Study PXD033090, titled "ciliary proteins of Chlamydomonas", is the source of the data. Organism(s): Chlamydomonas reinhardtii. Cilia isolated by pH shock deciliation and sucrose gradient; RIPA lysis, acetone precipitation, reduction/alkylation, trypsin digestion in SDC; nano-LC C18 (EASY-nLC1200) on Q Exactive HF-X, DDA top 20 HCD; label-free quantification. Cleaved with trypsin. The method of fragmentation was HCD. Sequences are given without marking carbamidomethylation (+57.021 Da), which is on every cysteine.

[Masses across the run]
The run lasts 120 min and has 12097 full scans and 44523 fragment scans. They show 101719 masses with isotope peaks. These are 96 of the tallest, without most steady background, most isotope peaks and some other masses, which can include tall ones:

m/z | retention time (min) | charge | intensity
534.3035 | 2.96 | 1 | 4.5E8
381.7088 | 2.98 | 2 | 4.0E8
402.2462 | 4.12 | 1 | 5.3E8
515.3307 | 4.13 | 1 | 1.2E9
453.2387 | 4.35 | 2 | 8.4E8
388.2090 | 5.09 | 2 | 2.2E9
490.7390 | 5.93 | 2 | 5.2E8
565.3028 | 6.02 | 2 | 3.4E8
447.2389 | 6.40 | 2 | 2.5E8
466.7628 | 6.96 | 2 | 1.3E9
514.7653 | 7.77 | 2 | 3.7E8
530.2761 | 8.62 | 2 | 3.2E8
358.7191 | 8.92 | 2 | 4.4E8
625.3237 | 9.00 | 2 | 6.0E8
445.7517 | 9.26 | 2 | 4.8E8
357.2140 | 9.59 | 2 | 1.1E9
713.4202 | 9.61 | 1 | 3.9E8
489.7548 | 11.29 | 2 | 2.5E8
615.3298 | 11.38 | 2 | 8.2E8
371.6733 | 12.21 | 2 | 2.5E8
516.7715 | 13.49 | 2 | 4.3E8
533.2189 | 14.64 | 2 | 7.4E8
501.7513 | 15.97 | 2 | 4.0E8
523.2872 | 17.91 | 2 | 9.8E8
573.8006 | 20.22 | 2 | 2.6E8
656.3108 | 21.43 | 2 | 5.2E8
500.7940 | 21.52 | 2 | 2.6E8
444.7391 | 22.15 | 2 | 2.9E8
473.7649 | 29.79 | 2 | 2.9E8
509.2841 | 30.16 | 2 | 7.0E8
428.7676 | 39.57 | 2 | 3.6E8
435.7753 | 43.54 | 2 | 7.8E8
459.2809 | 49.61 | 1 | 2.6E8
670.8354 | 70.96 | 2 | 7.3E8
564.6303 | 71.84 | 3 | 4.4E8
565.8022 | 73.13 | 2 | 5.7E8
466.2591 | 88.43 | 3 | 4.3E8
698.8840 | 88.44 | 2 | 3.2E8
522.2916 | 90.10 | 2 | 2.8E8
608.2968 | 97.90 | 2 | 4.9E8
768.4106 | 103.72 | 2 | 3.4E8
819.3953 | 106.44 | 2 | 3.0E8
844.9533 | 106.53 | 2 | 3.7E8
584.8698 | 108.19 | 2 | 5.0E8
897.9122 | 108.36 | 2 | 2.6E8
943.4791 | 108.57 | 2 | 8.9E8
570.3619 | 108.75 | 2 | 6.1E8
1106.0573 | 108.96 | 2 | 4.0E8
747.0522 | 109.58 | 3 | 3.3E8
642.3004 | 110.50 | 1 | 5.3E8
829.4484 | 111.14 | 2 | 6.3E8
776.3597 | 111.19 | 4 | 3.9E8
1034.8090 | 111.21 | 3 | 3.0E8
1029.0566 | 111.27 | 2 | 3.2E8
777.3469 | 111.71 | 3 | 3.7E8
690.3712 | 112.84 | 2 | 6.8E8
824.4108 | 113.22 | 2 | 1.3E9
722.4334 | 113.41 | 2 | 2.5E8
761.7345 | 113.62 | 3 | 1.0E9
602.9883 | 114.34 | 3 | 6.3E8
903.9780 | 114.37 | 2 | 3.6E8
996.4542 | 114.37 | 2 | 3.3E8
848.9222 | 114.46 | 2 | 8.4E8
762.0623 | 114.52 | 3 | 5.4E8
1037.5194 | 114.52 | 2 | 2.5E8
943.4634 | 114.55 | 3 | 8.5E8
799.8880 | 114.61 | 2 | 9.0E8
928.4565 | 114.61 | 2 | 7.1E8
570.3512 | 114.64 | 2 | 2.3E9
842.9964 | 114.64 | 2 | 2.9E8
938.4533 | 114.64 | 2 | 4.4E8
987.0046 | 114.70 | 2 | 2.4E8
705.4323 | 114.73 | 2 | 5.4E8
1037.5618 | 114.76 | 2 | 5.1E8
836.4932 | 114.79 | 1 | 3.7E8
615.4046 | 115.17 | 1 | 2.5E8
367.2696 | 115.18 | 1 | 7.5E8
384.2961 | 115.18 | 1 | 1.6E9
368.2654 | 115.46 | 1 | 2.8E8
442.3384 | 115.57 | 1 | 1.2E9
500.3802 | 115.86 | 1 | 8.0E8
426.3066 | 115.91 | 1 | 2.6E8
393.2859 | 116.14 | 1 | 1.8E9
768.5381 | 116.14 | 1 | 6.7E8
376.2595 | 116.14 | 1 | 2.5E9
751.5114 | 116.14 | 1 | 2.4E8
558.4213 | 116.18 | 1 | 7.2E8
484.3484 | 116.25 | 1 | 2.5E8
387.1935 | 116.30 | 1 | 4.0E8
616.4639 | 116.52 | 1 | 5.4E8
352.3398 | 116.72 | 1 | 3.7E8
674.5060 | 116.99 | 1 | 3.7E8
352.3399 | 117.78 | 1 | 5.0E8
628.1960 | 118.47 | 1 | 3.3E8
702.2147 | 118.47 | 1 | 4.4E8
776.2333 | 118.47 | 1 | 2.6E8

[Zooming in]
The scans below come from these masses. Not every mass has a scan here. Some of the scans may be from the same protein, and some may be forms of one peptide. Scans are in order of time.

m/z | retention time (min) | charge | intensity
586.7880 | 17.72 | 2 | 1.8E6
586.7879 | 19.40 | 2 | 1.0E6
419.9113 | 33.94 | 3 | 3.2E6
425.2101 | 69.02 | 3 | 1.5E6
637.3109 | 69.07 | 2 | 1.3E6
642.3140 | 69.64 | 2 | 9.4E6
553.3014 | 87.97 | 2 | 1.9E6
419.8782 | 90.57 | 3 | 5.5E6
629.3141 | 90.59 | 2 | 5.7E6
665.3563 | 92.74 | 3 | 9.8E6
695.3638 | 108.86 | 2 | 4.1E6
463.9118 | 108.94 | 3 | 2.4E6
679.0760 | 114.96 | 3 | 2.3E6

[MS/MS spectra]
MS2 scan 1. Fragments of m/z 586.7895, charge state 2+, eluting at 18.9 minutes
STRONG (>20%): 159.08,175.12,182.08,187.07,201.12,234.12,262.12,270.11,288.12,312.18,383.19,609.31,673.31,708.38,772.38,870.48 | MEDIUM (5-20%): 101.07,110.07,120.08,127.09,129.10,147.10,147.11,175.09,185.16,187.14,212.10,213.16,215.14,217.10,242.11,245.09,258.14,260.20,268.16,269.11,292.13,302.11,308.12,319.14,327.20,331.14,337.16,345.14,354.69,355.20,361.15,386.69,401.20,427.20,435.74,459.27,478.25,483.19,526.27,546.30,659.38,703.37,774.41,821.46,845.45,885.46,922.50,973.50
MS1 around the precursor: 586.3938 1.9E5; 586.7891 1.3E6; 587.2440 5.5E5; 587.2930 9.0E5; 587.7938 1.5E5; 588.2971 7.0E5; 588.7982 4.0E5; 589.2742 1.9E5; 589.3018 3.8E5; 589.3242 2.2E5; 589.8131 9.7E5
Proposed sequence: DATLVM(+15.99)VDHR
Reliability: 99%
Protein: Uncharacterized protein (CHLRE_02g142126v5, A8JDK1)
Fragment matches:
| m/z | ion |
|---|---|
| 110.07 | immonium H |
| 159.08 | a2 |
| 175.12 | y1 |
| 185.16 | internal LV-CO |
| 187.07 | b2 |
| 187.14 | internal TL-CO |
| 213.16 | internal LV |
| 215.14 | internal TL |
| 270.11 | b3-H2O |
| 288.12 | b3 |
| 312.18 | y2 |
| 337.16 | y5^2 |
| 354.69 | y6-CH4SO^2 |
| 383.19 | b4-H2O |
| 386.69 | y6^2 |
| 401.20 | b4 |
| 427.20 | y3 |
| 459.27 | internal LVM(+15.99)V |
| 526.27 | y4 |
| 609.31 | y5-CH4SO |
| 673.31 | y5 |
| 708.38 | y6-CH4SO |
| 772.38 | y6 |
| 821.46 | y7-CH4SO |
| 885.46 | y7 |

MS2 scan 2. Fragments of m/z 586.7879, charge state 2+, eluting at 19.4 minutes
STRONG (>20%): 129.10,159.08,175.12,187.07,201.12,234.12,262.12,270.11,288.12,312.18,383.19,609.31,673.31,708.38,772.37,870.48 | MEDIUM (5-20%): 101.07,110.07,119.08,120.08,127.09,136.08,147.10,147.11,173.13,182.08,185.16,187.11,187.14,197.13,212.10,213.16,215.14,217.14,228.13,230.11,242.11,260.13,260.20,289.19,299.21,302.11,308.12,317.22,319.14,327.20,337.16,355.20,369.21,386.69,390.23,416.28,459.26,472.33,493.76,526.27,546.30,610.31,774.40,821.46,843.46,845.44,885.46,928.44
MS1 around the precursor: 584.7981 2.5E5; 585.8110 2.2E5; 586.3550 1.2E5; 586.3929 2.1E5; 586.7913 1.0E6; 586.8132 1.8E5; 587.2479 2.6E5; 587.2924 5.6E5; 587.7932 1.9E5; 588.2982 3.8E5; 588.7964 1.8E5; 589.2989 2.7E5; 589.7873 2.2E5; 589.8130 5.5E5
Same precursor as scan 1. Shared peaks include that scan's y1, y2, y4, y5, y5^2, y6, y6^2 and y7.
Proposed sequence: DATLVM(+15.99)VDHR
Reliability: 90%
Protein: Uncharacterized protein (CHLRE_02g142126v5, A8JDK1)
Fragment matches:
| m/z | ion |
|---|---|
| 110.07 | immonium H |
| 159.08 | a2 |
| 175.12 | y1 |
| 187.07 | b2 |
| 260.13 | a3 |
| 270.11 | b3-H2O |
| 288.12 | b3 |
| 312.18 | y2 |
| 337.16 | y5^2 |
| 383.19 | b4-H2O |
| 386.69 | y6^2 |
| 459.26 | internal LVM(+15.99)V |
| 493.76 | y8^2 |
| 526.27 | y4 |
| 609.31 | y5-CH4SO |
| 673.31 | y5 |
| 708.38 | y6-CH4SO |
| 772.37 | y6 |
| 821.46 | y7-CH4SO |
| 885.46 | y7 |

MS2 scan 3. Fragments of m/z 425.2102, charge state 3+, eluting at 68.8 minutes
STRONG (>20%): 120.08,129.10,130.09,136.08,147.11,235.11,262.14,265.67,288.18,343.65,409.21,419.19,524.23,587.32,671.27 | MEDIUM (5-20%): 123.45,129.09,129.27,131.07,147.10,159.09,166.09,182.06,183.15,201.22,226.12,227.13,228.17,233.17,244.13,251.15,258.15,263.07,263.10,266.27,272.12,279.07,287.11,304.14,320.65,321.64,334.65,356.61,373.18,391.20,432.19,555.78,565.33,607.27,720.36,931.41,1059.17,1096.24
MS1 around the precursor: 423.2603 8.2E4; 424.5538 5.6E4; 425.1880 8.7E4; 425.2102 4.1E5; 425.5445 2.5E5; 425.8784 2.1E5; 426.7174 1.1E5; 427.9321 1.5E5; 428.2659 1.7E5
Proposed sequence: VKDFIM(+15.99)DFDK
Reliability: 99%
Protein: Uncharacterized protein (CHLRE_02g142126v5, A8JDK1)
Fragment matches:
| m/z | ion |
|---|---|
| 120.08 | immonium F |
| 129.10 | y1-H2O |
| 130.09 | y1-NH3 |
| 147.11 | y1 |
| 228.17 | b2 |
| 244.13 | y2-H2O |
| 262.14 | y2 |
| 391.20 | y3-H2O |
| 409.21 | y3 |
| 524.23 | y4 |
| 607.27 | y5-CH4SO |
| 671.27 | y5 |
| 931.41 | y7 |

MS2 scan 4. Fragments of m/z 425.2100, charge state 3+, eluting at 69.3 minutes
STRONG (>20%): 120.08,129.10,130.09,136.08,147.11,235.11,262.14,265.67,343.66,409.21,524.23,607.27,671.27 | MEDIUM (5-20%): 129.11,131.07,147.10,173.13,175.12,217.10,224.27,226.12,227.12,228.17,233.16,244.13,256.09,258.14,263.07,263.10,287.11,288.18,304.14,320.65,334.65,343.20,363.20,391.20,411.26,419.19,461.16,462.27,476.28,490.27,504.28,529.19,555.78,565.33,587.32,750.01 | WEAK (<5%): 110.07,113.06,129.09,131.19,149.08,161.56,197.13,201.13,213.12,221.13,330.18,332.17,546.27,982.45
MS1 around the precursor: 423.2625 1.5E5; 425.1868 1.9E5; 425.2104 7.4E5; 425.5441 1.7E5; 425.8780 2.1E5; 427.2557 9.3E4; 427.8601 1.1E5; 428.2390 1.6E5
Same precursor as scan 3. Shared peaks include that scan's b2, y1, y2, y3, y4 and y5.
Proposed sequence: VKDFIM(+15.99)DFDK
Reliability: 99%
Protein: Uncharacterized protein (CHLRE_02g142126v5, A8JDK1)
Fragment matches:
| m/z | ion |
|---|---|
| 120.08 | immonium F |
| 129.10 | y1-H2O |
| 130.09 | y1-NH3 |
| 147.11 | y1 |
| 228.17 | b2 |
| 244.13 | y2-H2O |
| 262.14 | y2 |
| 343.20 | b3 |
| 391.20 | y3-H2O |
| 409.21 | y3 |
| 462.27 | a4 |
| 490.27 | b4 |
| 504.28 | internal KDFI |
| 524.23 | y4 |
| 607.27 | y5-CH4SO |
| 671.27 | y5 |
| 982.45 | y8-CH4SO |

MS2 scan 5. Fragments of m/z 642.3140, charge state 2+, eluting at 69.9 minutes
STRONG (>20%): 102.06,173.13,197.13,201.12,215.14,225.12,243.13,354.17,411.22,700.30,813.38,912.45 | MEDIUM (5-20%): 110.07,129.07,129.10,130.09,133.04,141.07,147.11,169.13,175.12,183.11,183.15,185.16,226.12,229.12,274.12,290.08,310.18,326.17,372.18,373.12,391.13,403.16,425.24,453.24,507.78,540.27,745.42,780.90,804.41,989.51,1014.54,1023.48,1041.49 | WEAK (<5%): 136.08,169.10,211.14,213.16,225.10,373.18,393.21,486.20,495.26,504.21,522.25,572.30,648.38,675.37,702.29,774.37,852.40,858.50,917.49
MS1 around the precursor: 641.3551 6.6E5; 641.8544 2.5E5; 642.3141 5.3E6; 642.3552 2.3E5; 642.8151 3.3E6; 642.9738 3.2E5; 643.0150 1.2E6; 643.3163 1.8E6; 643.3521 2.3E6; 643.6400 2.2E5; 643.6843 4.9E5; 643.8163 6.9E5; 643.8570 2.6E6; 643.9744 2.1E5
Proposed sequence: ELEVICETYK
Reliability: 99%
Protein: Uncharacterized protein (CHLRE_02g142126v5, A8JDK1)
Fragment matches:
| m/z | ion |
|---|---|
| 102.06 | a1 |
| 129.10 | y1-H2O |
| 130.09 | y1-NH3 |
| 133.04 | immonium C(cam) |
| 136.08 | immonium Y |
| 147.11 | y1 |
| 185.16 | internal VI-CO |
| 201.12 | internal EV-CO |
| 213.16 | internal VI |
| 215.14 | a2 |
| 225.12 | b2-H2O |
| 229.12 | internal EV |
| 243.13 | b2 |
| 274.12 | internal IC |
| 290.08 | internal CE |
| 310.18 | y2 |
| 354.17 | b3-H2O |
| 372.18 | b3 |
| 373.12 | internal CET-H2O |
| 391.13 | internal CET |
| 393.21 | y3-H2O |
| 403.16 | internal ICE |
| 411.22 | y3 |
| 453.24 | b4-H2O |
| 504.21 | internal ICET |
| 522.25 | y4-H2O |
| 540.27 | y4 |
| 700.30 | y5 |
| 813.38 | y6 |
| 912.45 | y7 |
| 1023.48 | y8-H2O |
| 1041.49 | y8 |

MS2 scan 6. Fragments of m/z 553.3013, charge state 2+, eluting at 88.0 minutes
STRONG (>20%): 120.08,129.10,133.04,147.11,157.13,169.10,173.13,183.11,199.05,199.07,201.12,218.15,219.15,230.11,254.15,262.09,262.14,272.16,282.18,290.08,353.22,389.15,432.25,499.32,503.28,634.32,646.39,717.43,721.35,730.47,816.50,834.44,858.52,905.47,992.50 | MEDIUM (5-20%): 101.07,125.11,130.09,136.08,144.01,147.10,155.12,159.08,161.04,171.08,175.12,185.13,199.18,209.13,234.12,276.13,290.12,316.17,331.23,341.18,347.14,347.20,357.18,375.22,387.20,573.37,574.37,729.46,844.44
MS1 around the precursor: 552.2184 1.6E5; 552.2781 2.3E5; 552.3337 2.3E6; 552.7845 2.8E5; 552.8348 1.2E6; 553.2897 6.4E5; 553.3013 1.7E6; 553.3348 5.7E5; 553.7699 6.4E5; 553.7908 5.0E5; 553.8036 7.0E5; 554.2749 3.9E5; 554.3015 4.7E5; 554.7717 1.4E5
Proposed sequence: LSALSMAGIDK
Reliability: 99%
Protein: Uncharacterized protein (CHLRE_02g142126v5, A8JDK1)
Fragment matches:
| m/z | ion |
|---|---|
| 129.10 | y1-H2O |
| 130.09 | y1-NH3 |
| 147.11 | y1 |
| 173.13 | a2 |
| 183.11 | b2-H2O |
| 201.12 | b2 |
| 254.15 | b3-H2O |
| 262.14 | y2 |
| 272.16 | b3 |
| 290.12 | internal SMA |
| 347.14 | internal SMAG |
| 357.18 | internal AGID |
| 375.22 | y3 |
| 432.25 | y4 |
| 503.28 | y5 |
| 634.32 | y6 |
| 721.35 | y7 |
| 834.44 | y8 |
| 905.47 | y9 |
| 992.50 | y10 |

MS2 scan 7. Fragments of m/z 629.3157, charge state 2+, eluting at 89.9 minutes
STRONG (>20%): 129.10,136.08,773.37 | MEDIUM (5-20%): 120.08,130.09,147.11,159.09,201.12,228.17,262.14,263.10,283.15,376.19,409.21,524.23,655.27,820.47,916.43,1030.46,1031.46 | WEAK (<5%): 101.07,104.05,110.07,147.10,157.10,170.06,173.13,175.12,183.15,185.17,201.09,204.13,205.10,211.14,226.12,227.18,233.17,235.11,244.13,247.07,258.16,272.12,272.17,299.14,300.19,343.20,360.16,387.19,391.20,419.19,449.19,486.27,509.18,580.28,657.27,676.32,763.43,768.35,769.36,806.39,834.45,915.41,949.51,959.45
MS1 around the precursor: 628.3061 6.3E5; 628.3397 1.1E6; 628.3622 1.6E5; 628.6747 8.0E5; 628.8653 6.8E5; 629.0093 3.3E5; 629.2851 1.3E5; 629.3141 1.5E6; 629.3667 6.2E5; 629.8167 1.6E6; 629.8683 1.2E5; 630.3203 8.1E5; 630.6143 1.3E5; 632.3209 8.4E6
Compared with scan 4, this peptide measures about 15.99 Da lighter. The peaks in common include scan 4's b2, b3, y1, y2, y3 and y4. Moved by the same mass: scan 4's y5 to 655.27.
Proposed sequence: VKDFIMDFDK
Reliability: 99%
Protein: Uncharacterized protein (CHLRE_02g142126v5, A8JDK1)
Fragment matches:
| m/z | ion |
|---|---|
| 104.05 | immonium M |
| 120.08 | immonium F |
| 129.10 | y1-H2O |
| 130.09 | y1-NH3 |
| 147.11 | y1 |
| 211.14 | b2-NH3 |
| 228.17 | b2 |
| 244.13 | y2-H2O |
| 262.14 | y2 |
| 343.20 | b3 |
| 360.16 | internal IMD |
| 376.19 | internal DFI |
| 391.20 | y3-H2O |
| 409.21 | y3 |
| 524.23 | y4 |
| 655.27 | y5 |
| 768.35 | y6 |
| 1030.46 | y8 |

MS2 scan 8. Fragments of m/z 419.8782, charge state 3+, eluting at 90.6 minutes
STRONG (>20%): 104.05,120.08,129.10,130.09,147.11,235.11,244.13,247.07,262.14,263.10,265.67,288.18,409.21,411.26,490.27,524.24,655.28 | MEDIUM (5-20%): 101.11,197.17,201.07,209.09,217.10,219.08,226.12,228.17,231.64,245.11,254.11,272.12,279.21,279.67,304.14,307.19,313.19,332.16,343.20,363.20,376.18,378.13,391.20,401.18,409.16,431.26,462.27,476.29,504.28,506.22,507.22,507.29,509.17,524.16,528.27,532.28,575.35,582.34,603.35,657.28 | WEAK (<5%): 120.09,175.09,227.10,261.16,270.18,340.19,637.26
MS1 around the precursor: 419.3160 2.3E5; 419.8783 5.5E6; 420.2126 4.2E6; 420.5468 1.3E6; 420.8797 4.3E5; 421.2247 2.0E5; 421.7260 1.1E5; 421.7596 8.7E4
Same neutral mass as scan 7, in a different charge state. Shared peaks include that scan's b2, b3, y1, y2, y3, y4 and y5.
Proposed sequence: VKDFIMDFDK
Reliability: 99%
Protein: Uncharacterized protein (CHLRE_02g142126v5, A8JDK1)
Fragment matches:
| m/z | ion |
|---|---|
| 101.11 | immonium K |
| 104.05 | immonium M |
| 120.08 | immonium F |
| 129.10 | y1-H2O |
| 130.09 | y1-NH3 |
| 147.11 | y1 |
| 219.08 | internal MD-CO |
| 228.17 | b2 |
| 235.11 | internal DF-CO |
| 244.13 | y2-H2O |
| 245.11 | y2-NH3 |
| 247.07 | internal MD |
| 261.16 | internal FI |
| 262.14 | y2 |
| 263.10 | internal DF |
| 343.20 | b3 |
| 378.13 | internal DFD |
| 391.20 | y3-H2O |
| 409.21 | y3 |
| 462.27 | a4 |
| 490.27 | b4 |
| 504.28 | internal KDFI |
| 506.22 | y4-H2O |
| 509.17 | internal MDFD |
| 524.24 | y4 |
| 575.35 | a5 |
| 603.35 | b5 |
| 637.26 | y5-H2O |
| 655.28 | y5 |

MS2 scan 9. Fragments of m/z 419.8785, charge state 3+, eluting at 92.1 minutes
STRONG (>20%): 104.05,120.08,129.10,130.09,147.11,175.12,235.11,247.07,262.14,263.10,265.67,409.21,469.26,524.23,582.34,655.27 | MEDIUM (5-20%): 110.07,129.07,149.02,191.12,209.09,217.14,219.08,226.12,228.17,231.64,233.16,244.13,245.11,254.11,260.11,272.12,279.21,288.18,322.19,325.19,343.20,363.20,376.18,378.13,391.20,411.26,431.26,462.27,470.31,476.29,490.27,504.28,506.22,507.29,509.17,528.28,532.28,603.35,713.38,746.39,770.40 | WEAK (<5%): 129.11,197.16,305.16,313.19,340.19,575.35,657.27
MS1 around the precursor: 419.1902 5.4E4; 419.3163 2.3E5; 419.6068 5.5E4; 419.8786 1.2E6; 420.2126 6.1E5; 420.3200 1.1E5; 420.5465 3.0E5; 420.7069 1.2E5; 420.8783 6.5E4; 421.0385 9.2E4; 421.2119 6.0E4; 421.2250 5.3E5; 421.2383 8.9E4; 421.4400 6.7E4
Same precursor as scan 8, but 2 min later. Recurring here: that scan's b3, b4, b5, y1, y2, y3, y4 and y5.
Proposed sequence: VKDFIMDFDK
Reliability: 99%
Protein: Uncharacterized protein (CHLRE_02g142126v5, A8JDK1)
Fragment matches:
| m/z | ion |
|---|---|
| 104.05 | immonium M |
| 120.08 | immonium F |
| 129.10 | y1-H2O |
| 130.09 | y1-NH3 |
| 147.11 | y1 |
| 219.08 | internal MD-CO |
| 228.17 | b2 |
| 235.11 | internal DF-CO |
| 244.13 | y2-H2O |
| 245.11 | y2-NH3 |
| 247.07 | internal MD |
| 262.14 | y2 |
| 263.10 | internal DF |
| 325.19 | b3-H2O |
| 343.20 | b3 |
| 378.13 | internal DFD |
| 391.20 | y3-H2O |
| 409.21 | y3 |
| 462.27 | a4 |
| 490.27 | b4 |
| 504.28 | internal KDFI |
| 506.22 | y4-H2O |
| 509.17 | internal MDFD |
| 524.23 | y4 |
| 575.35 | a5 |
| 603.35 | b5 |
| 655.27 | y5 |

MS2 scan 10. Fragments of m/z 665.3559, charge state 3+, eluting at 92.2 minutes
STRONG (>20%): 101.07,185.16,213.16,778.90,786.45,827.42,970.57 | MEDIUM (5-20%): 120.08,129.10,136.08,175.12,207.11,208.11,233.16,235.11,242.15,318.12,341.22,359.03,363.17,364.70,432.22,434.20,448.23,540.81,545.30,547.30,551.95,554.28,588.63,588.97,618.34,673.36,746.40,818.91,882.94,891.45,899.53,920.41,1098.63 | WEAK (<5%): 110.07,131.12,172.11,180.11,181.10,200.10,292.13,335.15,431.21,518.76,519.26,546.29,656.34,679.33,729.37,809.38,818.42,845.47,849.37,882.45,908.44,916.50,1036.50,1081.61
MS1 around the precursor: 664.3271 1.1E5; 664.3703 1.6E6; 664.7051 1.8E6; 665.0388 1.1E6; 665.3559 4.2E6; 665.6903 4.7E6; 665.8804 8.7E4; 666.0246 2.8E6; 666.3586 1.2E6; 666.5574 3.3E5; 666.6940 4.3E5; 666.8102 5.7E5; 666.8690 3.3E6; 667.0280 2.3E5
Proposed sequence: VLQPPEREEAVQAVICR
Reliability: 99%
Protein: Uncharacterized protein (CHLRE_02g142126v5, A8JDK1)
Fragment matches:
| m/z | ion |
|---|---|
| 101.07 | immonium Q |
| 172.11 | internal QA-CO |
| 175.12 | y1 |
| 185.16 | a2 |
| 200.10 | internal QA |
| 213.16 | b2 |
| 242.15 | internal LQ |
| 318.12 | y2-NH3 |
| 335.15 | y2 |
| 341.22 | b3 |
| 448.23 | y3 |
| 547.30 | y4 |
| 551.95 | y14^3 |
| 618.34 | y5 |
| 729.37 | y6-NH3 |
| 746.40 | y6 |
| 778.90 | y13^2 |
| 818.42 | y14-H2O^2 |
| 818.91 | y14-NH3^2 |
| 827.42 | y14^2 |
| 845.47 | y7 |
| 882.45 | y15-H2O^2 |
| 882.94 | y15-NH3^2 |
| 891.45 | y15^2 |
| 916.50 | y8 |

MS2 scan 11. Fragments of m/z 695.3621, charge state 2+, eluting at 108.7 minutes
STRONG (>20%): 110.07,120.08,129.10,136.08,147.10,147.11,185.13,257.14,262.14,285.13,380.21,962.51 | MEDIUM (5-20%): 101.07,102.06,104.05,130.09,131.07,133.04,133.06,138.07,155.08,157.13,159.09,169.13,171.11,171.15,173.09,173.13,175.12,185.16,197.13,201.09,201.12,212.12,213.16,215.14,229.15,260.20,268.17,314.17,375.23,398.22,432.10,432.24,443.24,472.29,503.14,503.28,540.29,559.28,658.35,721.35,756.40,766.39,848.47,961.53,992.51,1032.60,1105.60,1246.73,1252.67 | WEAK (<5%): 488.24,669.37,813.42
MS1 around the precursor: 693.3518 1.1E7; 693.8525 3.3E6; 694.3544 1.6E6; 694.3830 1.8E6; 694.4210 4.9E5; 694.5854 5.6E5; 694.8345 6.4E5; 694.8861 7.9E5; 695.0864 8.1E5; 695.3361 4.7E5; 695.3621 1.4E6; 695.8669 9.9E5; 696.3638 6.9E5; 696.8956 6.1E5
Against scan 6, the neutral mass is about 284.12 Da heavier. The peaks in common include that scan's y1, y2, y3, y4, y5, y7 and y10.
Proposed sequence: HFLSALSMAGIDK
Reliability: 99%
Protein: Uncharacterized protein (CHLRE_02g142126v5, A8JDK1)
Fragment matches:
| m/z | ion |
|---|---|
| 104.05 | immonium M |
| 110.07 | immonium H |
| 120.08 | immonium F |
| 129.10 | y1-H2O |
| 130.09 | y1-NH3 |
| 147.11 | y1 |
| 157.13 | internal AL-CO |
| 171.11 | internal GI |
| 173.13 | internal LS-CO |
| 185.13 | internal AL |
| 201.12 | internal LS |
| 257.14 | a2 |
| 262.14 | y2 |
| 285.13 | b2 |
| 375.23 | y3 |
| 380.21 | b3-H2O |
| 398.22 | b3 |
| 432.24 | y4 |
| 488.24 | y10-NH3^2 |
| 503.28 | y5 |
| 669.37 | b6 |
| 721.35 | y7 |
| 756.40 | b7 |
| 992.51 | y10 |
| 1105.60 | y11 |
| 1252.67 | y12 |

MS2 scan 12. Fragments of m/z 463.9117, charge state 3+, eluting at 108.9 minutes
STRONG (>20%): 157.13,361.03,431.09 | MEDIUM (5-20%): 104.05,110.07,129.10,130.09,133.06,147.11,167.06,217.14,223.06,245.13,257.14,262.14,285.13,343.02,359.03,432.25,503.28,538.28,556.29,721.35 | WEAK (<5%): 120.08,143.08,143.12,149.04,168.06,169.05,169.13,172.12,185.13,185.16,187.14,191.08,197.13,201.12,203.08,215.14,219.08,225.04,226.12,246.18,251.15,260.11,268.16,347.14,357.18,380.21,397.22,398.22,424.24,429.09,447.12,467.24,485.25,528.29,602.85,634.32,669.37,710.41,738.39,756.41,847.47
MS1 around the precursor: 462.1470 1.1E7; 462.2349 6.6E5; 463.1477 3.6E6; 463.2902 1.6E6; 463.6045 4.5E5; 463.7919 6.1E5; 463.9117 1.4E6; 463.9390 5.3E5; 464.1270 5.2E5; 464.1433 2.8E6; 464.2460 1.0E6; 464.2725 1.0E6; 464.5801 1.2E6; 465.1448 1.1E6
Same neutral mass as scan 11, in a different charge state and at about the same time. Recurring here: that scan's b2, b3, b6, y1, y2, y4, y5 and y7.
Proposed sequence: HFLSALSMAGIDK
Reliability: 99%
Protein: Uncharacterized protein (CHLRE_02g142126v5, A8JDK1)
Fragment matches:
| m/z | ion |
|---|---|
| 104.05 | immonium M |
| 110.07 | immonium H |
| 120.08 | immonium F |
| 129.10 | y1-H2O |
| 130.09 | y1-NH3 |
| 147.11 | y1 |
| 257.14 | a2 |
| 260.11 | internal MAG |
| 262.14 | y2 |
| 285.13 | b2 |
| 347.14 | internal SMAG |
| 357.18 | internal AGID |
| 380.21 | b3-H2O |
| 398.22 | b3 |
| 432.25 | y4 |
| 467.24 | b4-H2O |
| 485.25 | b4 |
| 503.28 | y5 |
| 528.29 | a5 |
| 538.28 | b5-H2O |
| 556.29 | b5 |
| 634.32 | y6 |
| 669.37 | b6 |
| 721.35 | y7 |
| 738.39 | b7-H2O |

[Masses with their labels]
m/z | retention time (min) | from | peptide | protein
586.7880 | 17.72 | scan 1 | DATLVM(+15.99)VDHR | Uncharacterized protein (A8JDK1)
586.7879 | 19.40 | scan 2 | DATLVM(+15.99)VDHR | Uncharacterized protein (A8JDK1)
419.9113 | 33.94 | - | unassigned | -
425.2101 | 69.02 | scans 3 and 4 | VKDFIM(+15.99)DFDK | Uncharacterized protein (A8JDK1)
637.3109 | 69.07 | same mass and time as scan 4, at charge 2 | VKDFIM(+15.99)DFDK | Uncharacterized protein (A8JDK1)
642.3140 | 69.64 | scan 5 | ELEVICETYK | Uncharacterized protein (A8JDK1)
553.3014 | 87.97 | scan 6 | LSALSMAGIDK | Uncharacterized protein (A8JDK1)
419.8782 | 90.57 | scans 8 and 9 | VKDFIMDFDK | Uncharacterized protein (A8JDK1)
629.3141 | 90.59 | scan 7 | VKDFIMDFDK | Uncharacterized protein (A8JDK1)
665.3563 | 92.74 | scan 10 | VLQPPEREEAVQAVICR | Uncharacterized protein (A8JDK1)
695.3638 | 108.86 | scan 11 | HFLSALSMAGIDK | Uncharacterized protein (A8JDK1)
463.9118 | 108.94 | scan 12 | HFLSALSMAGIDK | Uncharacterized protein (A8JDK1)
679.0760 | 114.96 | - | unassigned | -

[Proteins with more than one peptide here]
- Scans 1, 2, 3, 4, 5, 6, 7, 8, 9, 10, 11 and 12: 6 peptides of Uncharacterized protein (CHLRE_02g142126v5, A8JDK1). These scans cover residues 25-34, 44-56, 62-71, 75-84 and 126-142 of its 230 residues.